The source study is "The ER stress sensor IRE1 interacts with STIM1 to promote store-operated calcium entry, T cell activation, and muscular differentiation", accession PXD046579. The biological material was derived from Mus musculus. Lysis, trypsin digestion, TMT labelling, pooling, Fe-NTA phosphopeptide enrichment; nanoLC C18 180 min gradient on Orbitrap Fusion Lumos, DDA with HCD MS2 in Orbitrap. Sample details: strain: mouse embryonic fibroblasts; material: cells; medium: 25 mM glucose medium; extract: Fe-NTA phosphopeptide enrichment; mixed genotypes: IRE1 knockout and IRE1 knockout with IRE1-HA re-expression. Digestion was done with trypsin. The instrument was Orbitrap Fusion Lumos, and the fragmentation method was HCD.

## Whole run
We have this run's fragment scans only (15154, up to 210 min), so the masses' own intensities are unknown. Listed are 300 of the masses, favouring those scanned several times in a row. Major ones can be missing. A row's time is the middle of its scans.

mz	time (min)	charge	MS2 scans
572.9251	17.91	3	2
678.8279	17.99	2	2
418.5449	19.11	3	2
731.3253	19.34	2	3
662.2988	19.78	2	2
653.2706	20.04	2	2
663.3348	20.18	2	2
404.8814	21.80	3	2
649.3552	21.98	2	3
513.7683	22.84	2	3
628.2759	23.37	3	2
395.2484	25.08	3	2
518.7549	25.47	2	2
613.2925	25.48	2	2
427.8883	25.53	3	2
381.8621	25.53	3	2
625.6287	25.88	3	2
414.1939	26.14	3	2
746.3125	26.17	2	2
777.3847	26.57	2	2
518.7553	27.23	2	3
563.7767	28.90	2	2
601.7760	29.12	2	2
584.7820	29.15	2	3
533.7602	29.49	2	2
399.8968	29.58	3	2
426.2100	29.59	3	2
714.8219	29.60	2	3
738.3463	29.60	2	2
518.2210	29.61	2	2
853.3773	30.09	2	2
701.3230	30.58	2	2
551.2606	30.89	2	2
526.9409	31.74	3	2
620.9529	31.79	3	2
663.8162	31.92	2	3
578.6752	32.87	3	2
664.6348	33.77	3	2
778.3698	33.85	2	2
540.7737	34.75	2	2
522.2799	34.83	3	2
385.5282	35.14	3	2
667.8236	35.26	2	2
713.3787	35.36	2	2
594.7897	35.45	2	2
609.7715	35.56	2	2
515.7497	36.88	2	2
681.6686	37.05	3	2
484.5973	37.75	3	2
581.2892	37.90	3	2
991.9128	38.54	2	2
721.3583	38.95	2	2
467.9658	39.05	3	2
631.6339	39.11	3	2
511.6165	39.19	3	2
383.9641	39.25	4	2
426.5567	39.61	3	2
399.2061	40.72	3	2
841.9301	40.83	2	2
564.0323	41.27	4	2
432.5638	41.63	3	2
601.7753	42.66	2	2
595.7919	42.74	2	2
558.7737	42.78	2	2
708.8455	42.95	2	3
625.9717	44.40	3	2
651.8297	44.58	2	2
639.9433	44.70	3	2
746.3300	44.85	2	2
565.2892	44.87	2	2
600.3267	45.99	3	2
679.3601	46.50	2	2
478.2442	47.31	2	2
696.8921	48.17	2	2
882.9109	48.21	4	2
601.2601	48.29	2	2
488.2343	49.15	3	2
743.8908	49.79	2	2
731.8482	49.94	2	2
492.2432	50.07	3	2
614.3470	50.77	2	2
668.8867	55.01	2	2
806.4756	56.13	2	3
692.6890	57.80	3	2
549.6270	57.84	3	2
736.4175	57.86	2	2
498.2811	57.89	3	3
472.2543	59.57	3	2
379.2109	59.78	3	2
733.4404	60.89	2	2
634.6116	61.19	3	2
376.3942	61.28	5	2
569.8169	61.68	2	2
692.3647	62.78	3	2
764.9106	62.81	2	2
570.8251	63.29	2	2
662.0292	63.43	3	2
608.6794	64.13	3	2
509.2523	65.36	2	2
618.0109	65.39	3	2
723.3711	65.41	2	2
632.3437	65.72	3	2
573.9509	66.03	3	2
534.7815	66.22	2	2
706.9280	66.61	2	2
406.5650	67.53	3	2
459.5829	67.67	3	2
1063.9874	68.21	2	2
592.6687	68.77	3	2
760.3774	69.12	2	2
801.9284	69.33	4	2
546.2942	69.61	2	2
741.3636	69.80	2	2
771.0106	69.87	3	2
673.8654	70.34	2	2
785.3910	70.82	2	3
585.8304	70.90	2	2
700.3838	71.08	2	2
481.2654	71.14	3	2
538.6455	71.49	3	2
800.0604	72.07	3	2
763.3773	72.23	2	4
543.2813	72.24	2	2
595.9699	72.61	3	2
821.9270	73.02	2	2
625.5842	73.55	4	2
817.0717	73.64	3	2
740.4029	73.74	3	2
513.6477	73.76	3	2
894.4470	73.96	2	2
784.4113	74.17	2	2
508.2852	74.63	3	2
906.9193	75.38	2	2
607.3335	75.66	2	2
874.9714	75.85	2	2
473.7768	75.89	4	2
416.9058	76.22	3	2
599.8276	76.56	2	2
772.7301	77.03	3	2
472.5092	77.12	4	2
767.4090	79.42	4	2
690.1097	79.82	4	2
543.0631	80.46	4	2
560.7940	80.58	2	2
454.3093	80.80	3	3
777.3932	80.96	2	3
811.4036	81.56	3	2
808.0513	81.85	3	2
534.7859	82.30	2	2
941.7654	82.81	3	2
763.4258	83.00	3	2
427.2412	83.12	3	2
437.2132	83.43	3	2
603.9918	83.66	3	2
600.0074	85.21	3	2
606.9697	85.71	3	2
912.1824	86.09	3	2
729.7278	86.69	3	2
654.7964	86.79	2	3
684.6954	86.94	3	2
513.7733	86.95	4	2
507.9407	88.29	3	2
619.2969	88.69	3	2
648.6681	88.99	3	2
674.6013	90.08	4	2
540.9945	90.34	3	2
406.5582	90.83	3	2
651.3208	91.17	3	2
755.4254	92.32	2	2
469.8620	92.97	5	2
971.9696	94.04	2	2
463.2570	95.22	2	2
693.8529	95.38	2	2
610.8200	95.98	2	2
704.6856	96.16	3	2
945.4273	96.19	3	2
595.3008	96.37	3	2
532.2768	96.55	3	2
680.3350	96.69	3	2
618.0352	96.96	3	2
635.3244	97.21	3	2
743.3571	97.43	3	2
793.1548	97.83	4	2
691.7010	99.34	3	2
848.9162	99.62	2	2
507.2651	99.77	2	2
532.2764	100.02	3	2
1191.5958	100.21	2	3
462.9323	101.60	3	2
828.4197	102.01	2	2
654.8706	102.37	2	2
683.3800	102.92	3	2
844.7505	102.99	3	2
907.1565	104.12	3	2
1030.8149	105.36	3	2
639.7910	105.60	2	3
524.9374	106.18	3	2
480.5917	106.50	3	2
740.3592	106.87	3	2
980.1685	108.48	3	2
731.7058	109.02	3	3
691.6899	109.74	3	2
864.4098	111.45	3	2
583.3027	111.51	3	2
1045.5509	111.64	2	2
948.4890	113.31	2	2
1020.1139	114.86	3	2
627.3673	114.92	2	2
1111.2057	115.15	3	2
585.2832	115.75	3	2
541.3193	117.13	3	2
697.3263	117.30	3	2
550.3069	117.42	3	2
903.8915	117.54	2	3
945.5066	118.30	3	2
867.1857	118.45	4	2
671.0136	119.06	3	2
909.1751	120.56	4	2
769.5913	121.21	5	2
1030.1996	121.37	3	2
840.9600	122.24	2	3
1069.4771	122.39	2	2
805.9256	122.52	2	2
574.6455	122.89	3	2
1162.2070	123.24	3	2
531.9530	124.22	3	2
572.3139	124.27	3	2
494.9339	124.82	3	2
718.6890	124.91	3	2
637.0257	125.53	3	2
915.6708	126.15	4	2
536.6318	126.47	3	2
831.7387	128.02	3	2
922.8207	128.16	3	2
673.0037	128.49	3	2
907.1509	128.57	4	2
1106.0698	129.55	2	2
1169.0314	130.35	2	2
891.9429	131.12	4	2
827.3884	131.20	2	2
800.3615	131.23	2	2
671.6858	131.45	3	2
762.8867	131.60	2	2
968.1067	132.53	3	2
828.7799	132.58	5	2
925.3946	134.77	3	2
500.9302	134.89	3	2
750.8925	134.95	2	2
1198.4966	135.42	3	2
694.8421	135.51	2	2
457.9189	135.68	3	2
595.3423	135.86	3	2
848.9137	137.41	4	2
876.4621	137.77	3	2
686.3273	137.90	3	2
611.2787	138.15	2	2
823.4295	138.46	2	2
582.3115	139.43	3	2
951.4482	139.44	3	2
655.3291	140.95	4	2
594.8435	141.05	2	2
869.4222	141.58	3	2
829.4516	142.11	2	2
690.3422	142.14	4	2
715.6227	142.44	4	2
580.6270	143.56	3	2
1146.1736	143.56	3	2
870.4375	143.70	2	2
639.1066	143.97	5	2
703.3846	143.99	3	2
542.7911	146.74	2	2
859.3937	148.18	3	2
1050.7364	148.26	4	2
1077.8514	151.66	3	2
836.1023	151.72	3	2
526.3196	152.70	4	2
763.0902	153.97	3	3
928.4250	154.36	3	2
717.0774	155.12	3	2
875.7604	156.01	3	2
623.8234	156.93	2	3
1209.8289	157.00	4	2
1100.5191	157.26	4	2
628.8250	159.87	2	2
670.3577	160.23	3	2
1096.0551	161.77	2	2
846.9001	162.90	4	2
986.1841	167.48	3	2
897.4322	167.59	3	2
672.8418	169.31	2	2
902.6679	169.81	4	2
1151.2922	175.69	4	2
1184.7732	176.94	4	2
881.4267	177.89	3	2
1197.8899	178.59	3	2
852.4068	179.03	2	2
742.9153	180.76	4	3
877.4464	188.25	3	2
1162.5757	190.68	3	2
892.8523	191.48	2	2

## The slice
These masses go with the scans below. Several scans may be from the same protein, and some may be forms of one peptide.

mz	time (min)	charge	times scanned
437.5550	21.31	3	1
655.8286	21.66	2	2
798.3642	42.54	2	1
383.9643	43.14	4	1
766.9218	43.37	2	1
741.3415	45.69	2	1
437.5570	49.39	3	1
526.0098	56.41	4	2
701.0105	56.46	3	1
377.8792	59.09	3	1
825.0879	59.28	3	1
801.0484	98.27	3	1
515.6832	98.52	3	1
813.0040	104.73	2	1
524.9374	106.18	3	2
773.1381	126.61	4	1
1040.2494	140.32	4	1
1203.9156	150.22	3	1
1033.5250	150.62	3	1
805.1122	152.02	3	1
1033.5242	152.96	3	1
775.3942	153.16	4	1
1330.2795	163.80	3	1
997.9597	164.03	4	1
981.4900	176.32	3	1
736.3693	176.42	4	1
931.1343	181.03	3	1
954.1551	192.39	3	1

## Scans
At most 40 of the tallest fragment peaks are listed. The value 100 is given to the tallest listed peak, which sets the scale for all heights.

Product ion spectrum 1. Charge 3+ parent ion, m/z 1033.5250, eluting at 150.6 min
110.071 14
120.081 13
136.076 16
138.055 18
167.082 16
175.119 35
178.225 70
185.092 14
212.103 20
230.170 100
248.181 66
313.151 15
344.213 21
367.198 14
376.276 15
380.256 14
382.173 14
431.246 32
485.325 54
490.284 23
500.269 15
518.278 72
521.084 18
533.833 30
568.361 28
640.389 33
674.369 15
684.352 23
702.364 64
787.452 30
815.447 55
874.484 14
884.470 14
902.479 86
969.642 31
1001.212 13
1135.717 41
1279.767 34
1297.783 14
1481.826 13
Fragment ions: 175.119 = y1+ +R | 380.256 = y5++ | 969.642 = y7+ +PL | 485.325 = y7++ | 344.213 = b1+ +[+229.1629]-N | 431.246 = b2+ +S | 518.278 = b3+ +S | 702.364 = b5+ +PS | 815.447 = b6+ +I | 902.479 = b7+ +S | 1135.717 = y9-H3PO4+ | 568.361 = y9-H3PO4++ | 1279.767 = y11-H3PO4+ | 640.389 = y11-H3PO4++ | 1481.826 = y13-H3PO4+ | 500.269 = b3-H2O+ | 684.352 = b5-H2O+ | 884.470 = b7-H2O+ | 490.284 = a3+ | 674.369 = a5+ | 787.452 = a6+ | 874.484 = a7+ | 167.082 = int(SP-H2O) | 185.092 = int(SP) | 212.103 = int(PN) | 313.151 = int(PNT) | 120.081 = imm F | 230.170 = intact tag
Possible identities:
1. [+229.1629]-NSSPSISPNTSFASDGSPS[+79.9663]PLGGIK[+229.1629]R [0.90]
Source protein: 5'-3' exoribonuclease 2 (Xrn2, Q9DBR1)

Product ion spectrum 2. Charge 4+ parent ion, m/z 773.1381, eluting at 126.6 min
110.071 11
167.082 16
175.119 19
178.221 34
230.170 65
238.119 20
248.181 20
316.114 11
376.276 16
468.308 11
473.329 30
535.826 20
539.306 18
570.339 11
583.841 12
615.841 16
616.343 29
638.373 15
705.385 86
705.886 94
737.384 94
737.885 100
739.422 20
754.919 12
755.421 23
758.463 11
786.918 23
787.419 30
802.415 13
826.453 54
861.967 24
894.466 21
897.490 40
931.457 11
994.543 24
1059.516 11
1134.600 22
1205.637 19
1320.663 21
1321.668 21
Fragment ions: 175.119 = y1+ +R | 539.306 = y4+ +NHL | 638.373 = y5+ +V | 739.422 = y6+ +T | 826.453 = y7+ +S | 897.490 = y8+ +A | 994.543 = y9+ +P | 535.826 = b6++ | 615.841 = b7++ +C[+57.0215] | 737.384 = b10++ +AGD | 786.918 = b11++ +V | 1134.600 = y11-H3PO4+ | 1205.637 = y12-H3PO4+ | 1320.663 = y13-H3PO4+ | 110.071 = imm H | 230.170 = intact tag | 737.885 = b10++ isotope | 787.419 = b11++ isotope | 1321.668 = y13-H3PO4+ isotope
Possible identities:
1. [+229.1629]-M[+15.9949]K[+229.1629]PPAAC[+57.0215]AGDVVDAAS[+79.9663]PASTVNHLR [0.99]
Source protein: Thimet oligopeptidase (Thop1, Q8C1A5)

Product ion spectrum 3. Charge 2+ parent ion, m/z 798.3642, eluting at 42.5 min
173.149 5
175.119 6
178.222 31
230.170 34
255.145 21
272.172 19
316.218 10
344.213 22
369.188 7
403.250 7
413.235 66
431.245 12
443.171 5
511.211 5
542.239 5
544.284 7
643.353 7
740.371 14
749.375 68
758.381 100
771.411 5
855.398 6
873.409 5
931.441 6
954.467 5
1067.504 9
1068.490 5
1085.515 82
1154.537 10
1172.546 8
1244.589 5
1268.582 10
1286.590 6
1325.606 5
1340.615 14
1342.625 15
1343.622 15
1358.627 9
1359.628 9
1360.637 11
Fragment ions: 175.119 = y1+ +R | 272.172 = y2+ +P | 544.284 = y5+ +ASN | 643.353 = y6+ +V | 771.411 = y7+ +Q | 931.441 = y8+ +C[+57.0215] | 1085.515 = y10+ +PG | 344.213 = b1+ +[+229.1629]-N | 511.211 = b2+ +S[+79.9663] | 255.145 = y2-NH3+ | 369.188 = y3-NH3+ | 1067.504 = y10-H2O+ | 1068.490 = y10-NH3+ | 1154.537 = y11-H3PO4+ | 413.235 = b2-H3PO4+ | 855.398 = b6-H3PO4+ | 954.467 = b7-H3PO4+ | 316.218 = a1+ | 749.375 = parent-H3PO4++ | 443.171 = int(PGC[+57.0215]Q) | 542.239 = int(PGC[+57.0215]QV) | 230.170 = intact tag
Possible identities:
1. [+229.1629]-NS[+79.9663]PGC[+57.0215]QVASNPR [0.99]
Source protein: 5'-3' exoribonuclease 2 (Xrn2, Q9DBR1)

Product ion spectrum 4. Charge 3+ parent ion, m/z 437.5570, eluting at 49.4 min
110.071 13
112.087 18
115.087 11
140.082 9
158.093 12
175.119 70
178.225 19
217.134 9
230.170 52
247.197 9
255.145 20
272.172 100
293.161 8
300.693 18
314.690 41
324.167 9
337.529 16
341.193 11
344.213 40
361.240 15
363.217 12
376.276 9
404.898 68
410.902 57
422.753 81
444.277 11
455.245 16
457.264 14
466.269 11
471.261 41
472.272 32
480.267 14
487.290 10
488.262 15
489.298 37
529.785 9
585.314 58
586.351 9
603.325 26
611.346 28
Fragment ions: 175.119 = y1+ +R | 272.172 = y2+ +P | 344.213 = b1+ +[+229.1629]-N | 472.272 = b2+ +Q | 314.690 = b3++ +R | 363.217 = b4++ +P | 158.093 = y1-NH3+ | 255.145 = y2-NH3+ | 341.193 = y3-H3PO4+ | 488.262 = y4-H3PO4+ | 585.314 = y5-H3PO4+ | 293.161 = y5-H3PO4++ | 455.245 = b2-NH3+ | 611.346 = b3-NH3+ | 471.261 = b6-H3PO4++ | 444.277 = a2+ | 404.898 = parent-H3PO4+++ | 112.087 = imm R-NH3 | 230.170 = intact tag
Possible identities:
1. [+229.1629]-NQRPFS[+79.9663]PR [0.99]
Source protein: Leucine zipper protein 1 (Luzp1, Q8R4U7)

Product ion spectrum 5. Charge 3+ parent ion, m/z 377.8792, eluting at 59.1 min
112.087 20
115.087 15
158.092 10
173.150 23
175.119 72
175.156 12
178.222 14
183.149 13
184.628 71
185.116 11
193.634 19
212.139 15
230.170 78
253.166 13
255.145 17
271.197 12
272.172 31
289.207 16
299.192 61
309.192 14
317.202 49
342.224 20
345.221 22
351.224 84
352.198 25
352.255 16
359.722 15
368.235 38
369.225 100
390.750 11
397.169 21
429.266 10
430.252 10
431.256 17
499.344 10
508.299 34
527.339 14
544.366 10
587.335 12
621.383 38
Fragment ions: 175.119 = y1+ +R | 272.172 = y2+ +P | 369.225 = y3+ +P | 185.116 = y3++ | 368.235 = y6++ +PLR | 397.169 = b1+ +[+229.1629]-S[+79.9663] | 158.092 = y1-NH3+ | 255.145 = y2-NH3+ | 352.198 = y3-NH3+ | 508.299 = y4-NH3+ | 621.383 = y5-NH3+ | 359.722 = y6-NH3++ | 345.221 = parent-H3PO4+++ | 112.087 = imm R-NH3 | 230.170 = intact tag
Possible identities:
1. [+229.1629]-S[+79.9663]PLRPPR [0.99]
Source protein: Cyclin-dependent kinase 11B (Cdk11b, P24788)

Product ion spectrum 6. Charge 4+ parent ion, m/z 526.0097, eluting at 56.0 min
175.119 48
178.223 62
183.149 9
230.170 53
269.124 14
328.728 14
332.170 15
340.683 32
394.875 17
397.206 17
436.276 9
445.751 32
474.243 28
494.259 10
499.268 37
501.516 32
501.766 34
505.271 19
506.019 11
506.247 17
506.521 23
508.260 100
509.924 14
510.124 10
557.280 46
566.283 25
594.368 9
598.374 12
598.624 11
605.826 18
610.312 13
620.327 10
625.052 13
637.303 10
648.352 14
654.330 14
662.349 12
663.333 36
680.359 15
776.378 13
Fragment ions: 175.119 = y1+ +R | 680.359 = y5+ | 340.683 = y5++ | 445.751 = y7++ +PL | 508.260 = b2+ +[+229.1629]-YD | 637.303 = b3+ +E | 397.206 = b4++ +R | 474.243 = b6++ +PG | 566.283 = y4-NH3+ | 662.349 = y5-H2O+ | 663.333 = y5-NH3+ | 332.170 = y5-NH3++ | 605.826 = y11-H3PO4++ | 776.378 = b4-NH3+ | 557.280 = b8-H3PO4++ | 501.516 = parent-H3PO4++++ | 506.247 = int(PHRD) | 230.170 = intact tag | 501.766 = parent-H3PO4++++ isotope
Possible identities:
1. [+229.1629]-YDERPGPS[+79.9663]PLPHRDR [0.99]
Source protein: U1 small nuclear ribonucleoprotein 70 kDa (Snrnp70, Q62376)

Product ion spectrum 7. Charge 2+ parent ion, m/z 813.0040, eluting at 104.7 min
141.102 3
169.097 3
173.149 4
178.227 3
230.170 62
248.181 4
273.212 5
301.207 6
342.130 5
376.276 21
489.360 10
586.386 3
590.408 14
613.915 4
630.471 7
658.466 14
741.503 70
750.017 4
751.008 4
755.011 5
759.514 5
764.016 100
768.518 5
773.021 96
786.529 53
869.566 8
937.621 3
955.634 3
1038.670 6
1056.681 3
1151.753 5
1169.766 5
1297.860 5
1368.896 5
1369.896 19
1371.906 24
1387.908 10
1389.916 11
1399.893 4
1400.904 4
Fragment ions: 376.276 = y1+ +K[+229.1629] | 489.360 = y2+ +L | 590.408 = y3+ +T | 786.529 = y5+ +PV | 301.207 = b1+ +[+229.1629]-A | 658.466 = b2+ +K[+229.1629] | 768.518 = y5-H2O+ | 869.566 = y6-H3PO4+ | 613.915 = y7-H3PO4++ | 741.503 = b3-H3PO4+ | 937.621 = b5-H3PO4+ | 1038.670 = b6-H3PO4+ | 1151.753 = b7-H3PO4+ | 273.212 = a1+ | 630.471 = a2+ | 764.016 = parent-H3PO4++ | 230.170 = intact tag
Possible identities:
1. [+229.1629]-AK[+229.1629]T[+79.9663]PVTLK[+229.1629] [0.98]
Source protein: Lamina-associated polypeptide 2, isoforms beta/delta/epsilon/gamma (Tmpo, Q61029)

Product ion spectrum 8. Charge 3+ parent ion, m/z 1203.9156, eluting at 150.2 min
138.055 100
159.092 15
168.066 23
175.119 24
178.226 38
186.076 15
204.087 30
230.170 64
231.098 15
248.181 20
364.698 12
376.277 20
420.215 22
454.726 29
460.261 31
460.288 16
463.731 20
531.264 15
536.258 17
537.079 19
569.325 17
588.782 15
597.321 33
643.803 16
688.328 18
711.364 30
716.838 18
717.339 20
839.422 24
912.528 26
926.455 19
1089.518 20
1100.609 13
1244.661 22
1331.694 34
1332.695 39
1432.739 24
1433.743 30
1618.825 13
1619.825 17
Fragment ions: 175.119 = y1+ +R | 460.288 = y4+ +ALT | 912.528 = y9+ | 1100.609 = y11+ +ST | 1244.661 = y13+ +GS | 1331.694 = y14+ +S | 1432.739 = y15+ +T | 1618.825 = y16+ +W | 460.261 = b2+ +[+229.1629]-TE | 597.321 = b3+ +H | 711.364 = b4+ +N | 839.422 = b5+ +Q | 420.215 = b5++ | 926.455 = b6+ +S | 463.731 = b6++ | 1089.518 = b7+ +Y | 588.782 = b8++ +S | 688.328 = b10++ +QA | 716.838 = b11++ +G | 454.726 = b6-H2O++ | 536.258 = b7-H2O++ | 643.803 = b9-H2O++ | 569.325 = a3+ | 231.098 = int(TE) | 159.092 = imm W | 230.170 = intact tag | 717.339 = b11++ isotope | 1332.695 = y14+ isotope | 1433.743 = y15+ isotope | 1619.825 = y16+ isotope
Possible identities:
1. [+229.1629]-TEHNQSYSQAGVTETEWTSGSSTGGPLQALTR [0.99]
Source protein: Lamina-associated polypeptide 2, isoforms beta/delta/epsilon/gamma (Tmpo, Q61029)

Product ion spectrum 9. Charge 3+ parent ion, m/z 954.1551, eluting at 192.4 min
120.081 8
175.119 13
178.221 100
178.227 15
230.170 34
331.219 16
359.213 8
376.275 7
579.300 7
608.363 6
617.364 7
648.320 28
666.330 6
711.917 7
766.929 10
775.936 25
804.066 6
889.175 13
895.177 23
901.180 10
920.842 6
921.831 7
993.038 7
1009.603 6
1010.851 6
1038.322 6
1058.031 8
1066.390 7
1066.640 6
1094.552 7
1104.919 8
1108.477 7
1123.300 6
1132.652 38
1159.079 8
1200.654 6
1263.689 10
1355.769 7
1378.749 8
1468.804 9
Fragment ions: 175.119 = y1+ +R | 1132.652 = y9+ | 359.213 = b1+ +[+229.1629]-E | 579.300 = b3+ +YG | 1378.749 = y11-H3PO4+ | 648.320 = b4-H3PO4+ | 608.363 = b7-H3PO4++ | 331.219 = a1+ | 230.170 = intact tag
Possible identities:
1. [+229.1629]-EYGS[+79.9663]PLK[+229.1629]AYT[+79.9663]PVVVTLWYR [0.70]
2. [+229.1629]-EYGSPLK[+229.1629]AY[+79.9663]T[+79.9663]PVVVTLWYR [0.15]
Source protein: Cyclin-dependent kinase 11B (Cdk11b, P24788)

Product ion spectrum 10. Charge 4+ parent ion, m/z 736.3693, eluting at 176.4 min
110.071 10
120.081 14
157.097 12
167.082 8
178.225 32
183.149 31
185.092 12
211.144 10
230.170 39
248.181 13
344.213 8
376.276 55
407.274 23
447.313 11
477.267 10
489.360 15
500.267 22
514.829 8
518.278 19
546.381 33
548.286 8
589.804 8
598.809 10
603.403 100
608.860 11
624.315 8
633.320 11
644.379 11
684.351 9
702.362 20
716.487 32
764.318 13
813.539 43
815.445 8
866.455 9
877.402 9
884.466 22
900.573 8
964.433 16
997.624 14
Compared with scan 1, this peptide measures about 156.11 Da lighter. Shared peaks include that scan's b1+, b3+, b5+ and b6+. Moved by the same mass, divided by the ion's charge: scan 1's y7+ to 813.539 (y6+ here), y7++ to 407.274 (y6++ here).
Fragment ions: 376.276 = y1+ +K[+229.1629] | 489.360 = y2+ +I | 546.381 = y3+ +G | 603.403 = y4+ +G | 716.487 = y5+ +L | 813.539 = y6+ +P | 407.274 = y6++ | 900.573 = y7+ +S | 997.624 = y8+ +P | 344.213 = b1+ +[+229.1629]-N | 518.278 = b3+ +SS | 702.362 = b5+ +PS | 815.445 = b6+ +I | 866.455 = y16-H2O++ | 500.267 = b3-H2O+ | 684.351 = b5-H2O+ | 884.466 = b7-H3PO4+ | 964.433 = b7-H2O+ | 157.097 = int(SP-CO) | 167.082 = int(SP-H2O) | 183.149 = int(PL-CO) | 185.092 = int(SP) | 211.144 = int(PL) | 120.081 = imm F | 230.170 = intact tag
Possible identities:
1. [+229.1629]-NSSPSIS[+79.9663]PNTSFASDGSPSPLGGIK[+229.1629] [0.95]
Source protein: 5'-3' exoribonuclease 2 (Xrn2, Q9DBR1)

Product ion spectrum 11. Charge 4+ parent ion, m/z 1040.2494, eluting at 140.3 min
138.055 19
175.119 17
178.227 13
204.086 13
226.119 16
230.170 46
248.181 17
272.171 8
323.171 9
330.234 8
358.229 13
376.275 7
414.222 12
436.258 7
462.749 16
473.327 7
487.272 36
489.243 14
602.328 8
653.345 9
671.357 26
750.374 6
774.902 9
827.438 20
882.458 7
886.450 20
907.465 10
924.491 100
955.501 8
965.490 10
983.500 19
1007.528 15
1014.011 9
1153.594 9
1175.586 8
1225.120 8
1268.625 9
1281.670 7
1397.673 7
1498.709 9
Fragment ions: 175.119 = y1+ +R | 489.243 = y4+ +GQE | 602.328 = y5+ +L | 827.438 = y7+ +PQ | 414.222 = y7++ | 924.491 = y8+ +P | 462.749 = y8++ | 1153.594 = y10+ +TQ | 1268.625 = y11+ +D | 1397.673 = y12+ +E | 1498.709 = y13+ +T | 358.229 = b2+ +[+229.1629]-GA | 487.272 = b3+ +E | 671.357 = b5+ +PS | 882.458 = b8+ +PGG | 983.500 = b9+ +T | 774.902 = b14++ | 907.465 = y8-NH3+ | 653.345 = b5-H2O+ | 965.490 = b9-H2O+ | 886.450 = b17-H3PO4++ | 1014.011 = b20-H3PO4++ | 1175.586 = b23-H3PO4++ | 1225.120 = b24-H3PO4++ | 1281.670 = b25-H3PO4++ | 330.234 = a2+ | 955.501 = a9+ | 226.119 = int(PQ) | 323.171 = int(PQP) | 436.258 = int(PPQL) | 230.170 = intact tag
Possible identities:
1. [+229.1629]-GAEPSPGGTPQPSRPGS[+79.9663]PTGPPEVITEDTQPPQLGQER [0.85]
Source protein: B-cell CLL/lymphoma 7 protein family member C (Bcl7c, O08664)

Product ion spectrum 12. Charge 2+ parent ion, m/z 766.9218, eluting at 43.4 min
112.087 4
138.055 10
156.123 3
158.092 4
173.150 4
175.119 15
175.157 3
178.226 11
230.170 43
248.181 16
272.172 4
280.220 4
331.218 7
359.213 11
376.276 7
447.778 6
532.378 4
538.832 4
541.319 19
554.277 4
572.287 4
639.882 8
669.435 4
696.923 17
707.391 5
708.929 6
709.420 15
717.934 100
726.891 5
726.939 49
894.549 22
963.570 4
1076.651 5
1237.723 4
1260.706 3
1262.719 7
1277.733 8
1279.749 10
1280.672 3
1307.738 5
Fragment ions: 175.119 = y1+ +R | 532.378 = y2+ +K[+229.1629] | 669.435 = y3+ +H | 894.549 = y5+ +PQ | 447.778 = y5++ | 359.213 = b1+ +[+229.1629]-E | 158.092 = y1-NH3+ | 963.570 = y6-H3PO4+ | 1076.651 = y7-H3PO4+ | 538.832 = y7-H3PO4++ | 541.319 = b3-H3PO4+ | 331.218 = a1+ | 717.934 = parent-H3PO4++ | 112.087 = imm R-NH3 | 230.170 = intact tag
Possible identities:
1. [+229.1629]-ELS[+79.9663]PQHK[+229.1629]R [0.99]
Source protein: Leucine zipper protein 1 (Luzp1, Q8R4U7)

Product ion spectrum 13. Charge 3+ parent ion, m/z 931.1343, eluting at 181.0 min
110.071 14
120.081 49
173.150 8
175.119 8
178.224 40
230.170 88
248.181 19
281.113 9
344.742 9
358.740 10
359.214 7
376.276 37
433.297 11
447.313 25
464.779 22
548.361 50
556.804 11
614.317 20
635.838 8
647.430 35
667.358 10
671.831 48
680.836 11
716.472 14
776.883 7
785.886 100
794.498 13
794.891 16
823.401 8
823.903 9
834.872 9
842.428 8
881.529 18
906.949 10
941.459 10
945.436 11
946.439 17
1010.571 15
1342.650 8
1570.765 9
Fragment ions: 376.276 = y1+ +K[+229.1629] | 447.313 = y2+ +A | 548.361 = y3+ +T | 647.430 = y4+ +V | 794.498 = y5+ +F | 881.529 = y6+ +S | 1010.571 = y7+ +E | 359.214 = b1+ +[+229.1629]-E | 716.472 = b2+ +K[+229.1629] | 358.740 = b2++ | 464.779 = b4++ +PD | 834.872 = b10++ | 556.804 = b6-H3PO4++ | 614.317 = b7-H3PO4++ | 1342.650 = b8-H3PO4+ | 671.831 = b8-H3PO4++ | 1570.765 = b10-H3PO4+ | 785.886 = b10-H3PO4++ | 842.428 = b11-H3PO4++ | 906.949 = b12-H3PO4++ | 120.081 = imm F | 230.170 = intact tag
Possible identities:
1. [+229.1629]-EK[+229.1629]PDS[+79.9663]DDDLDIESFVTAK[+229.1629] [0.99]
Source protein: Leucine zipper protein 1 (Luzp1, Q8R4U7)

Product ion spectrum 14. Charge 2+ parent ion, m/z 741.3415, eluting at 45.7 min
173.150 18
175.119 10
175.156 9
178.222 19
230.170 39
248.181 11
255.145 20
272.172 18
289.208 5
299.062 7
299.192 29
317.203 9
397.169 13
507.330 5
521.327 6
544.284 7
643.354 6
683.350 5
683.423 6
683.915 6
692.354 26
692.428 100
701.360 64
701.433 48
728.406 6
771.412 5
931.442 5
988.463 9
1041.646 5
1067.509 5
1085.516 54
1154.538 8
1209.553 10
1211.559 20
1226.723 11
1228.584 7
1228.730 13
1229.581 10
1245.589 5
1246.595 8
Compared with scan 3, this peptide measures about 114.05 Da lighter. Recurring here: that scan's y1+, y2+, y5+, y6+, y7+, y8+ and y10+. Moved by the same mass: that scan's b2+ to 397.169 (b1+ here).
Fragment ions: 175.119 = y1+ +R | 272.172 = y2+ +P | 544.284 = y5+ +ASN | 643.354 = y6+ +V | 771.412 = y7+ +Q | 931.442 = y8+ +C[+57.0215] | 988.463 = y9+ +G | 1085.516 = y10+ +P | 397.169 = b1+ +[+229.1629]-S[+79.9663] | 255.145 = y2-NH3+ | 1067.509 = y10-H2O+ | 692.354 = parent-H3PO4++ | 230.170 = intact tag
Possible identities:
1. [+229.1629]-S[+79.9663]PGC[+57.0215]QVASNPR [0.99]
Source protein: 5'-3' exoribonuclease 2 (Xrn2, Q9DBR1)

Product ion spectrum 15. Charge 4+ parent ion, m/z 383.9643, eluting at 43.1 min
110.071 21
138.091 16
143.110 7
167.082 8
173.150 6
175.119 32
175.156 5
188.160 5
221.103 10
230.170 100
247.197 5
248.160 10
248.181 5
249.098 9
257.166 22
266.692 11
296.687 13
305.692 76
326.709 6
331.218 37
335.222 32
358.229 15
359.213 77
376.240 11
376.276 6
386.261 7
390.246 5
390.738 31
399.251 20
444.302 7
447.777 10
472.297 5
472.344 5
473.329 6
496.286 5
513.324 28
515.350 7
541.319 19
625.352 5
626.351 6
Same neutral mass as scan 12, at another charge and at about the same time. Shared peaks include that scan's b1+, y1+ and y5++.
Fragment ions: 175.119 = y1+ +R | 266.692 = y2++ +K[+229.1629] | 335.222 = y3++ +H | 399.251 = y4++ +Q | 447.777 = y5++ +P | 359.213 = b1+ +[+229.1629]-E | 472.297 = b2+ +L | 515.350 = y2-NH3+ | 326.709 = y3-NH3++ | 390.738 = y4-NH3++ | 541.319 = b3-H3PO4+ | 331.218 = a1+ | 444.302 = a2+ | 110.071 = imm H | 230.170 = intact tag
Possible identities:
1. [+229.1629]-ELS[+79.9663]PQHK[+229.1629]R [0.99]
Source protein: Leucine zipper protein 1 (Luzp1, Q8R4U7)

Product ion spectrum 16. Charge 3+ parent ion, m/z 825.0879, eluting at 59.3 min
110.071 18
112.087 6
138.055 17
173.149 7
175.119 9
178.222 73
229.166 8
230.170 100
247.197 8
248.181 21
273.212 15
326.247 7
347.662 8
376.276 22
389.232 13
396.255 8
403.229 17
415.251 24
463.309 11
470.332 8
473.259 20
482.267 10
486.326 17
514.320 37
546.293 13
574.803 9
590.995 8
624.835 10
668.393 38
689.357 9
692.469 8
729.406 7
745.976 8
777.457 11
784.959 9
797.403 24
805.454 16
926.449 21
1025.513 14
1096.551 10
Fragment ions: 376.276 = y1+ +K[+229.1629] | 463.309 = y2+ +S | 797.403 = y5+ +SSC[+57.0215] | 926.449 = y6+ +E | 1025.513 = y7+ +V | 1096.551 = y8+ +A | 415.251 = b2+ +[+229.1629]-GQ | 514.320 = b3+ +V | 668.393 = b5+ +PG | 805.454 = b6+ +H | 403.229 = b6++ | 482.267 = b8++ +AS | 546.293 = b9++ +Q | 574.803 = b10++ +G | 689.357 = b12++ +TQ | 473.259 = b8-H2O++ | 486.326 = a3+ | 777.457 = a6+ | 110.071 = imm H | 230.170 = intact tag
Possible identities:
1. [+229.1629]-GQVPGHASQGTQAVESSC[+57.0215]SK[+229.1629] [0.99]
Source protein: Leucine zipper protein 1 (Luzp1, Q8R4U7)

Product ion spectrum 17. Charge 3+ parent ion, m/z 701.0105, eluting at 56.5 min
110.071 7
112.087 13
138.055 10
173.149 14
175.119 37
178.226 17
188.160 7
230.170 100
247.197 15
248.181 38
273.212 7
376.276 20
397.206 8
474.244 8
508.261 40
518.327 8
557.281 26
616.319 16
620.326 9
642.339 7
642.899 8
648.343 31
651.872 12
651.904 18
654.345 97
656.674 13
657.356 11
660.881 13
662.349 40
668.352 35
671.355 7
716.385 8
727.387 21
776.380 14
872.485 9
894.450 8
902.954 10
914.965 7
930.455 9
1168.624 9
Same neutral mass as scan 6, in a different charge state and at about the same time. Recurring here: that scan's b2+, b4++, b6++ and y1+.
Fragment ions: 175.119 = y1+ +R | 508.261 = b2+ +[+229.1629]-YD | 397.206 = b4++ +ER | 474.244 = b6++ +PG | 662.349 = y5-H2O+ | 872.485 = y7-H2O+ | 776.380 = b4-NH3+ | 930.455 = b6-NH3+ | 557.281 = b8-H3PO4++ | 914.965 = b14-H3PO4++ | 668.352 = parent-H3PO4+++ | 716.385 = int(PLPHRD) | 110.071 = imm H | 112.087 = imm R-NH3 | 230.170 = intact tag
Possible identities:
1. [+229.1629]-YDERPGPS[+79.9663]PLPHRDR [0.90]
Source protein: U1 small nuclear ribonucleoprotein 70 kDa (Snrnp70, Q62376)

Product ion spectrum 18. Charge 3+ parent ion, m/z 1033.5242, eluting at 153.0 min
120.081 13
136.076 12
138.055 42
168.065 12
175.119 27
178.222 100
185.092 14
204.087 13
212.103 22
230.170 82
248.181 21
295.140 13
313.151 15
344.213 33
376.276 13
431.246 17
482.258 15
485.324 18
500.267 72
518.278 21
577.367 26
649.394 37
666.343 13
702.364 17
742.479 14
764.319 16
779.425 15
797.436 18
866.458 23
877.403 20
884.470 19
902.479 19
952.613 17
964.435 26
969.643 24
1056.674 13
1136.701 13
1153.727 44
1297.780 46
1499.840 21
Same precursor as scan 1, but 2 min later. A modification may sit on another residue here, which would move the fragments between the two sites. Recurring here: scan 1's b1+, b2+, y1+, y7+ and y7++.
Fragment ions: 175.119 = y1+ +R | 969.643 = y7+ | 485.324 = y7++ | 1056.674 = y8+ +S | 1153.727 = y9+ +P | 577.367 = y9++ | 1297.780 = y11+ +GS | 649.394 = y11++ | 1499.840 = y13+ +SD | 344.213 = b1+ +[+229.1629]-N | 431.246 = b2+ +S | 742.479 = y5-NH3+ | 952.613 = y7-NH3+ | 1136.701 = y9-NH3+ | 500.267 = b3-H3PO4+ | 764.319 = b5-H2O+ | 797.436 = b6-H3PO4+ | 877.403 = b6-H2O+ | 884.470 = b7-H3PO4+ | 964.435 = b7-H2O+ | 185.092 = int(PS) | 212.103 = int(PN) | 295.140 = int(PNT-H2O) | 313.151 = int(PNT) | 482.258 = int(PSISP) | 120.081 = imm F | 230.170 = intact tag
Possible identities:
1. [+229.1629]-NSS[+79.9663]PSISPNTSFASDGSPSPLGGIK[+229.1629]R [0.60]
2. [+229.1629]-NSSPSIS[+79.9663]PNTSFASDGSPSPLGGIK[+229.1629]R [0.20]
Source protein: 5'-3' exoribonuclease 2 (Xrn2, Q9DBR1)

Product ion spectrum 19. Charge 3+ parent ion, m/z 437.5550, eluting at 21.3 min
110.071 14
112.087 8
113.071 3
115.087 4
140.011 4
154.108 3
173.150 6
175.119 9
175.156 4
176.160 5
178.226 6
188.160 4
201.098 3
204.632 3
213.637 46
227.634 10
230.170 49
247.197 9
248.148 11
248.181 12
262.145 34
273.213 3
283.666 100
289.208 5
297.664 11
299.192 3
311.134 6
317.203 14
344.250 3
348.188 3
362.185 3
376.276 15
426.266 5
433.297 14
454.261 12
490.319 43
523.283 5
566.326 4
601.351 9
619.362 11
Fragment ions: 376.276 = y1+ +K[+229.1629] | 433.297 = y2+ +G | 490.319 = y3+ +G | 619.362 = y4+ +E | 317.203 = b1+ +[+229.1629]-S | 454.261 = b2+ +H | 227.634 = b2++ | 311.134 = b3++ +S[+79.9663] | 601.351 = y4-H2O+ | 523.283 = b3-H3PO4+ | 262.145 = b3-H3PO4++ | 297.664 = b4-H3PO4++ | 362.185 = b5-H3PO4++ | 289.208 = a1+ | 426.266 = a2+ | 110.071 = imm H | 230.170 = intact tag
Possible identities:
1. [+229.1629]-SHS[+79.9663]AEGGK[+229.1629] [0.99]
Source protein: Cyclin-dependent kinase 11B (Cdk11b, P24788)

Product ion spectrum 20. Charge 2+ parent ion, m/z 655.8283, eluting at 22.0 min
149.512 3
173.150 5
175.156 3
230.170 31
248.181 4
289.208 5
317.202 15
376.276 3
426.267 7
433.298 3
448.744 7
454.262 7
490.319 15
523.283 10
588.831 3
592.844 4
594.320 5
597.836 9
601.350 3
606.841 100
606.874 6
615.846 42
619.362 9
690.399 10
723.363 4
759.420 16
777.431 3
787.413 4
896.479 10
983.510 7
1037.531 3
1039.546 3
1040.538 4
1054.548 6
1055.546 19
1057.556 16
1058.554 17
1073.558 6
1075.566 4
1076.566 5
The same neutral mass as scan 19, at another charge. Shared peaks include scan 19's b1+, b2+, y1+, y2+, y3+ and y4+.
Fragment ions: 376.276 = y1+ +K[+229.1629] | 433.298 = y2+ +G | 490.319 = y3+ +G | 619.362 = y4+ +E | 690.399 = y5+ +A | 317.202 = b1+ +[+229.1629]-S | 454.262 = b2+ +H | 601.350 = y4-H2O+ | 759.420 = y6-H3PO4+ | 896.479 = y7-H3PO4+ | 448.744 = y7-H3PO4++ | 523.283 = b3-H3PO4+ | 594.320 = b4-H3PO4+ | 723.363 = b5-H3PO4+ | 289.208 = a1+ | 426.267 = a2+ | 606.841 = parent-H3PO4++ | 230.170 = intact tag
Possible identities:
1. [+229.1629]-SHS[+79.9663]AEGGK[+229.1629] [0.99]
Source protein: Cyclin-dependent kinase 11B (Cdk11b, P24788)

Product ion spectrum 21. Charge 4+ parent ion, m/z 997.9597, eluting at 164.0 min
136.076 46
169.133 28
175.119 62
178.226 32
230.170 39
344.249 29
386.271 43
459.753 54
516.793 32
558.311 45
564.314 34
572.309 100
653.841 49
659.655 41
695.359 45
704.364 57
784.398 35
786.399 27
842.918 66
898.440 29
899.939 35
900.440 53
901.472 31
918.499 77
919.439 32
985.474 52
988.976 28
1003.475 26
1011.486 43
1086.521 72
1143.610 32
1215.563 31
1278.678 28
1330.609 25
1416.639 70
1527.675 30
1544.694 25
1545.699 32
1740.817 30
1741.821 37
Fragment ions: 175.119 = y1+ +R | 564.314 = y4+ +FLE | 784.398 = y6+ +GY | 898.440 = y7+ +N | 985.474 = y8+ +S | 1086.521 = y9+ +T | 1215.563 = y10+ +E | 1416.639 = y12+ +SN | 1544.694 = y13+ +Q | 1740.817 = y15+ +PV | 919.439 = y16++ +P | 386.271 = b1+ +[+229.1629]-R | 918.499 = b6+ | 459.753 = b6++ | 1143.610 = b8+ +PQ | 572.309 = b8++ | 653.841 = b9++ +Y | 704.364 = b10++ +T | 842.918 = b12++ +YN | 899.939 = b13++ +N | 1330.609 = b20++ | 1527.675 = y13-NH3+ | 901.472 = b6-NH3+ | 695.359 = b10-H2O++ | 136.076 = imm Y | 230.170 = intact tag | 900.440 = b13++ isotope | 1545.699 = y13+ isotope | 1741.821 = y15+ isotope
Possible identities:
1. [+229.1629]-RPYTGNPQYTYNNWS[+79.9663]PPVQSNETSNGYFLER [0.99]
Source protein: Ubiquitin carboxyl-terminal hydrolase 9X (Usp9x, P70398)

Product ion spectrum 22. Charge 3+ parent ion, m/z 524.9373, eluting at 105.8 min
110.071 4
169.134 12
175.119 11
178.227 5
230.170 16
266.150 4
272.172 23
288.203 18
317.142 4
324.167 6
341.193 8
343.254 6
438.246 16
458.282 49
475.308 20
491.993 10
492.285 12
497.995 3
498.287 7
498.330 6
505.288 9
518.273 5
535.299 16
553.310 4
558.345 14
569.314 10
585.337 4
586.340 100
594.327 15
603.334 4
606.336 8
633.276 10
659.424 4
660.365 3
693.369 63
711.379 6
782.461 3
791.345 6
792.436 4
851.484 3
Fragment ions: 175.119 = y1+ +R | 272.172 = y2+ +P | 633.276 = y5+ +PPS[+79.9663] | 317.142 = y5++ | 791.345 = y7+ +SA | 343.254 = b1+ +[+229.1629]-L | 458.282 = b2+ +D | 586.340 = b3+ +Q | 782.461 = b5+ +PV | 341.193 = y3-H3PO4+ | 438.246 = y4-H3PO4+ | 535.299 = y5-H3PO4+ | 606.336 = y6-H3PO4+ | 693.369 = y7-H3PO4+ | 792.436 = y8-H3PO4+ | 569.314 = b3-NH3+ | 851.484 = b6-H2O+ | 558.345 = a3+ | 266.150 = int(APP) | 230.170 = intact tag
Possible identities:
1. [+229.1629]-LDQPVSAPPS[+79.9663]PR [0.99]
Source protein: Coiled-coil domain-containing protein 6 (Ccdc6, D3YZP9)

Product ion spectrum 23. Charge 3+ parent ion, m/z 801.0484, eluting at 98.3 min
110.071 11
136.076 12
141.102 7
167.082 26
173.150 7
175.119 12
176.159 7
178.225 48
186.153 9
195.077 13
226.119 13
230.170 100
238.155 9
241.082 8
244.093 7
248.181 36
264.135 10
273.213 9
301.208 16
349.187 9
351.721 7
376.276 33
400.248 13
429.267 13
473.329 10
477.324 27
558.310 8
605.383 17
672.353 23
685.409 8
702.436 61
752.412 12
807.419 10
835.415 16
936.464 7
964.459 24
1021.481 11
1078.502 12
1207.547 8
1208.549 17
Fragment ions: 376.276 = y1+ +K[+229.1629] | 477.324 = y2+ +T | 605.383 = y3+ +Q | 702.436 = y4+ +P | 351.721 = y4++ | 400.248 = y5++ +P | 301.208 = b1+ +[+229.1629]-A | 429.267 = b2+ +Q | 558.310 = b3+ +E | 672.353 = b4+ +N | 835.415 = b5+ +Y | 964.459 = b6+ +E | 1021.481 = b7+ +G | 1078.502 = b8+ +G | 1207.547 = b9+ +E | 685.409 = y4-NH3+ | 273.213 = a1+ | 807.419 = a5+ | 936.464 = a6+ | 226.119 = int(PQ) | 244.093 = int(EN) | 136.076 = imm Y | 230.170 = intact tag
Possible identities:
1. [+229.1629]-AQENYEGGEEVS[+79.9663]PPQTK[+229.1629] [0.99]
Source protein: Ubiquitin carboxyl-terminal hydrolase 9X (Usp9x, P70398)

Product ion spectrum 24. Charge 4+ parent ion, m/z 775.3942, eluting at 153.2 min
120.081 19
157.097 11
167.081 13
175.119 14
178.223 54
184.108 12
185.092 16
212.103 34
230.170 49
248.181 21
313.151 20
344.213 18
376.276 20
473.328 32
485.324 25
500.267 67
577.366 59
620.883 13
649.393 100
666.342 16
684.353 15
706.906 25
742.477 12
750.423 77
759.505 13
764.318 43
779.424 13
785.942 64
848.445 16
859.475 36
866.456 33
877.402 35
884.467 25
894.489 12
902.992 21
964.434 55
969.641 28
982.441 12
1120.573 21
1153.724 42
The same neutral mass as scan 1, in a different charge state, but 3 min later. A modification may sit on another residue here, which would move the fragments between the two sites. The peaks in common include scan 1's b1+, y1+, y7+ and y7++.
Fragment ions: 175.119 = y1+ +R | 759.505 = y5+ | 969.641 = y7+ +PL | 485.324 = y7++ | 1153.724 = y9+ +PS | 577.366 = y9++ | 620.883 = y10++ +S | 649.393 = y11++ +G | 706.906 = y12++ +D | 750.423 = y13++ +S | 785.942 = y14++ +A | 859.475 = y15++ +F | 902.992 = y16++ +S | 344.213 = b1+ +[+229.1629]-N | 982.441 = b7+ | 742.477 = y5-NH3+ | 500.267 = b3-H3PO4+ | 684.353 = b5-H3PO4+ | 764.318 = b5-H2O+ | 877.402 = b6-H2O+ | 884.467 = b7-H3PO4+ | 964.434 = b7-H2O+ | 157.097 = int(PS-CO) | 167.081 = int(PS-H2O) | 184.108 = int(PN-CO) | 185.092 = int(PS) | 212.103 = int(PN) | 313.151 = int(PNT) | 120.081 = imm F | 230.170 = intact tag
Possible identities:
1. [+229.1629]-NSS[+79.9663]PSISPNTSFASDGSPSPLGGIK[+229.1629]R [0.75]
2. [+229.1629]-NS[+79.9663]SPSISPNTSFASDGSPSPLGGIK[+229.1629]R [0.25]
Source protein: 5'-3' exoribonuclease 2 (Xrn2, Q9DBR1)

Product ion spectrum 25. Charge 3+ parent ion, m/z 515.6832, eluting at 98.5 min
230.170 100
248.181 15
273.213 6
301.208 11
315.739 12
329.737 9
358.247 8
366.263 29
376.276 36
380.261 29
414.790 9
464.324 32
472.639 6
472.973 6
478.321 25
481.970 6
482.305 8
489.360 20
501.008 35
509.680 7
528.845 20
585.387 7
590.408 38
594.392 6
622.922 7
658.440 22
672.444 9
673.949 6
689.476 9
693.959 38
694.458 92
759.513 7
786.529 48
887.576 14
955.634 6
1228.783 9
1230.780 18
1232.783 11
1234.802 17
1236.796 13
Against scan 7, this peptide measures about 79.97 Da lighter. Shared peaks include scan 7's b1+, y1+, y2+, y3+ and y5+.
Fragment ions: 376.276 = y1+ +K[+229.1629] | 489.360 = y2+ +L | 590.408 = y3+ +T | 689.476 = y4+ +V | 786.529 = y5+ +P | 887.576 = y6+ +T | 622.922 = y7++ +K[+229.1629] | 301.208 = b1+ +[+229.1629]-A | 329.737 = b2++ +K[+229.1629] | 759.513 = b3+ +T | 380.261 = b3++ | 955.634 = b5+ +PV | 478.321 = b5++ | 528.845 = b6++ +T | 585.387 = b7++ +L | 672.444 = y4-NH3+ | 273.213 = a1+ | 509.680 = parent-H2O+++ | 230.170 = intact tag
Possible identities:
1. [+229.1629]-AK[+229.1629]TPVTLK[+229.1629] [0.99]
Source protein: Lamina-associated polypeptide 2, isoforms beta/delta/epsilon/gamma (Tmpo, Q61029)

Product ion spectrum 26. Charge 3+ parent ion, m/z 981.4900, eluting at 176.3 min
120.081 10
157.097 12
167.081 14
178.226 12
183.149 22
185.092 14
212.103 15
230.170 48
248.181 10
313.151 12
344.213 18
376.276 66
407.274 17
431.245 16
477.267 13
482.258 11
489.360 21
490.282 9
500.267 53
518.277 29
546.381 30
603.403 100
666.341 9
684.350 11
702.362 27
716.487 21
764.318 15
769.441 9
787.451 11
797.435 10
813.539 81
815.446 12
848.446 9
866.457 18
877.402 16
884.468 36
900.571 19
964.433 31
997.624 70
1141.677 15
Same neutral mass as scan 10, at another charge and at about the same time. Shared peaks include scan 10's y2+, y3+, y4+, y5+, y6+, y6++, y7+ and y8+.
Fragment ions: 376.276 = y1+ +K[+229.1629] | 489.360 = y2+ +I | 546.381 = y3+ +G | 603.403 = y4+ +G | 716.487 = y5+ +L | 813.539 = y6+ +P | 407.274 = y6++ | 900.571 = y7+ +S | 997.624 = y8+ +P | 1141.677 = y10+ +GS | 344.213 = b1+ +[+229.1629]-N | 431.245 = b2+ +S | 518.277 = b3+ +S | 702.362 = b5+ +PS | 815.446 = b6+ +I | 866.457 = y16-H2O++ | 500.267 = b3-H2O+ | 684.350 = b5-H2O+ | 797.435 = b6-H2O+ | 884.468 = b7-H3PO4+ | 964.433 = b7-H2O+ | 490.282 = a3+ | 787.451 = a6+ | 157.097 = int(SP-CO) | 167.081 = int(SP-H2O) | 185.092 = int(SP) | 212.103 = int(PN) | 313.151 = int(PNT) | 120.081 = imm F | 230.170 = intact tag
Possible identities:
1. [+229.1629]-NSSPSIS[+79.9663]PNTSFASDGSPSPLGGIK[+229.1629] [0.95]
Source protein: 5'-3' exoribonuclease 2 (Xrn2, Q9DBR1)

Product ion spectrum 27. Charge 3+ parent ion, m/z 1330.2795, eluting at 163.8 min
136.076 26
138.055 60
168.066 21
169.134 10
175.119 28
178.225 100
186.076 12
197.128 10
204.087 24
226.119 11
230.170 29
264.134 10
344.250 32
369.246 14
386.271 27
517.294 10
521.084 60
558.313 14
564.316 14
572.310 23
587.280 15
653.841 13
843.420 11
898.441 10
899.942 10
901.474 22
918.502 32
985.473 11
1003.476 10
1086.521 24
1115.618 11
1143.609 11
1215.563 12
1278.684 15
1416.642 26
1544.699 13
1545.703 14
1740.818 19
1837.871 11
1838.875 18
The same neutral mass as scan 21, in a different charge state and at about the same time. The peaks in common include that scan's y4+, y7+, y8+, y9+, y10+, y12+, y13+ and y15+.
Fragment ions: 175.119 = y1+ +R | 564.316 = y4+ +FLE | 898.441 = y7+ +NGY | 985.473 = y8+ +S | 1086.521 = y9+ +T | 1215.563 = y10+ +E | 1416.642 = y12+ +SN | 1544.699 = y13+ +Q | 1740.818 = y15+ +PV | 1837.871 = y16+ +P | 386.271 = b1+ +[+229.1629]-R | 918.502 = b6+ | 1143.609 = b8+ +PQ | 572.310 = b8++ | 653.841 = b9++ +Y | 899.942 = b13++ | 901.474 = b6-NH3+ | 1115.618 = a8+ | 136.076 = imm Y | 230.170 = intact tag | 1545.703 = y13+ isotope | 1838.875 = y16+ isotope
Possible identities:
1. [+229.1629]-RPYTGNPQYTYNNWS[+79.9663]PPVQSNETSNGYFLER [0.98]
Source protein: Ubiquitin carboxyl-terminal hydrolase 9X (Usp9x, P70398)

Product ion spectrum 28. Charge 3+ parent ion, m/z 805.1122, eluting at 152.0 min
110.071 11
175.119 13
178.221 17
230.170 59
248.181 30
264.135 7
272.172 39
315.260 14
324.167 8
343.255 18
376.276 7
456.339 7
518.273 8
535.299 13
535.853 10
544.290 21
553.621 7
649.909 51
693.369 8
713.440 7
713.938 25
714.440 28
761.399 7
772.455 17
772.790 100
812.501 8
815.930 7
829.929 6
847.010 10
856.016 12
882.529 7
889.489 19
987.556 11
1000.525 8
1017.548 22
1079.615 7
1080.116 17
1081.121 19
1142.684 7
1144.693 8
Relative to scan 22, this peptide measures about 840.52 Da heavier. The peaks in common include scan 22's b1+, y1+ and y2+.
Fragment ions: 175.119 = y1+ +R | 272.172 = y2+ +P | 343.255 = b1+ +[+229.1629]-I | 456.339 = b2+ +L | 713.440 = b4+ +QE | 535.853 = b5++ +K[+229.1629] | 649.909 = b7++ +LD | 713.938 = b8++ +Q | 535.299 = y5-H3PO4+ | 693.369 = y7-H3PO4+ | 889.489 = y9-H3PO4+ | 1017.548 = y10-H3PO4+ | 315.260 = a1+ | 772.455 = parent-H3PO4+++ | 714.440 = int(K[+229.1629]LDQ) | 230.170 = intact tag
Possible identities:
1. [+229.1629]-ILQEK[+229.1629]LDQPVSAPPS[+79.9663]PR [0.99]
Source protein: Coiled-coil domain-containing protein 6 (Ccdc6, D3YZP9)

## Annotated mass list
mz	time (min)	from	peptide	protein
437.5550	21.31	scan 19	[+229.1629]-SHS[+79.9663]AEGGK[+229.1629]	Cdk11b
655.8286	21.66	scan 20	[+229.1629]-SHS[+79.9663]AEGGK[+229.1629]	Cdk11b
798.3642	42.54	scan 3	[+229.1629]-NS[+79.9663]PGC[+57.0215]QVASNPR	Xrn2
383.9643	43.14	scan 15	[+229.1629]-ELS[+79.9663]PQHK[+229.1629]R	Luzp1
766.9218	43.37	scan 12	[+229.1629]-ELS[+79.9663]PQHK[+229.1629]R	Luzp1
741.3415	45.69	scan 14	[+229.1629]-S[+79.9663]PGC[+57.0215]QVASNPR	Xrn2
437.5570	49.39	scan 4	[+229.1629]-NQRPFS[+79.9663]PR	Luzp1
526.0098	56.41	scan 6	[+229.1629]-YDERPGPS[+79.9663]PLPHRDR	Snrnp70
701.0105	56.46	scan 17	[+229.1629]-YDERPGPS[+79.9663]PLPHRDR	Snrnp70
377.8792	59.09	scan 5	[+229.1629]-S[+79.9663]PLRPPR	Cdk11b
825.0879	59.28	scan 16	[+229.1629]-GQVPGHASQGTQAVESSC[+57.0215]SK[+229.1629]	Luzp1
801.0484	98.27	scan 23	[+229.1629]-AQENYEGGEEVS[+79.9663]PPQTK[+229.1629]	Usp9x
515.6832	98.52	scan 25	[+229.1629]-AK[+229.1629]TPVTLK[+229.1629]	Tmpo
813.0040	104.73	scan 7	[+229.1629]-AK[+229.1629]T[+79.9663]PVTLK[+229.1629]	Tmpo
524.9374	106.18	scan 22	[+229.1629]-LDQPVSAPPS[+79.9663]PR	Ccdc6
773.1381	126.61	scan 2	[+229.1629]-M[+15.9949]K[+229.1629]PPAAC[+57.0215]AGDVVDAAS[+79.9663]PASTVNHLR	Thop1
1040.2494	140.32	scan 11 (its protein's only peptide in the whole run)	[+229.1629]-GAEPSPGGTPQPSRPGS[+79.9663]PTGPPEVITEDTQPPQLGQER	Bcl7c (rests on one peptide)
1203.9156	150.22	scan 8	[+229.1629]-TEHNQSYSQAGVTETEWTSGSSTGGPLQALTR	Tmpo
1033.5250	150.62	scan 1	[+229.1629]-NSSPSISPNTSFASDGSPS[+79.9663]PLGGIK[+229.1629]R	Xrn2
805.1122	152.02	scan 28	[+229.1629]-ILQEK[+229.1629]LDQPVSAPPS[+79.9663]PR	Ccdc6
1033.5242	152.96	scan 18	[+229.1629]-NSS[+79.9663]PSISPNTSFASDGSPSPLGGIK[+229.1629]R (site uncertain)	Xrn2
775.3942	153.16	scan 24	[+229.1629]-NSS[+79.9663]PSISPNTSFASDGSPSPLGGIK[+229.1629]R (site uncertain)	Xrn2
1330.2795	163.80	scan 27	[+229.1629]-RPYTGNPQYTYNNWS[+79.9663]PPVQSNETSNGYFLER	Usp9x
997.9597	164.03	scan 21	[+229.1629]-RPYTGNPQYTYNNWS[+79.9663]PPVQSNETSNGYFLER	Usp9x
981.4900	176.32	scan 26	[+229.1629]-NSSPSIS[+79.9663]PNTSFASDGSPSPLGGIK[+229.1629]	Xrn2
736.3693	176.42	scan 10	[+229.1629]-NSSPSIS[+79.9663]PNTSFASDGSPSPLGGIK[+229.1629]	Xrn2
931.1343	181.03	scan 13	[+229.1629]-EK[+229.1629]PDS[+79.9663]DDDLDIESFVTAK[+229.1629]	Luzp1
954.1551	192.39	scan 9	[+229.1629]-EYGS[+79.9663]PLK[+229.1629]AYT[+79.9663]PVVVTLWYR (site uncertain)	Cdk11b

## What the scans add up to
- Scans 1, 3, 10, 14, 18, 24 and 26: 4 peptides of 5'-3' exoribonuclease 2 (Xrn2, Q9DBR1). These scans cover residues 447-458 and 469-494 of its 951 residues.
- Scans 4, 12, 13, 15 and 16: 4 peptides of Leucine zipper protein 1 (Luzp1, Q8R4U7). These scans cover residues 393-400, 544-563, 656-673 and 741-748 of its 1068 residues.
- Scans 5, 9, 19 and 20: 3 peptides of Cyclin-dependent kinase 11B (Cdk11b, P24788). These scans cover residues 113-120, 234-240 and 575-593 of its 784 residues.
- Scans 7, 8 and 25: 2 peptides of Lamina-associated polypeptide 2, isoforms beta/delta/epsilon/gamma (Tmpo, Q61029). These scans cover residues 205-212 and 216-247 of its 452 residues.
- Scans 21, 23 and 27: 2 peptides of Ubiquitin carboxyl-terminal hydrolase 9X (Usp9x, P70398). These scans cover residues 2429-2459 and 2536-2552 of its 2559 residues.
- Scans 22 and 28: 2 peptides of Coiled-coil domain-containing protein 6 (Ccdc6, D3YZP9). These scans cover residues 223-239 of its 469 residues.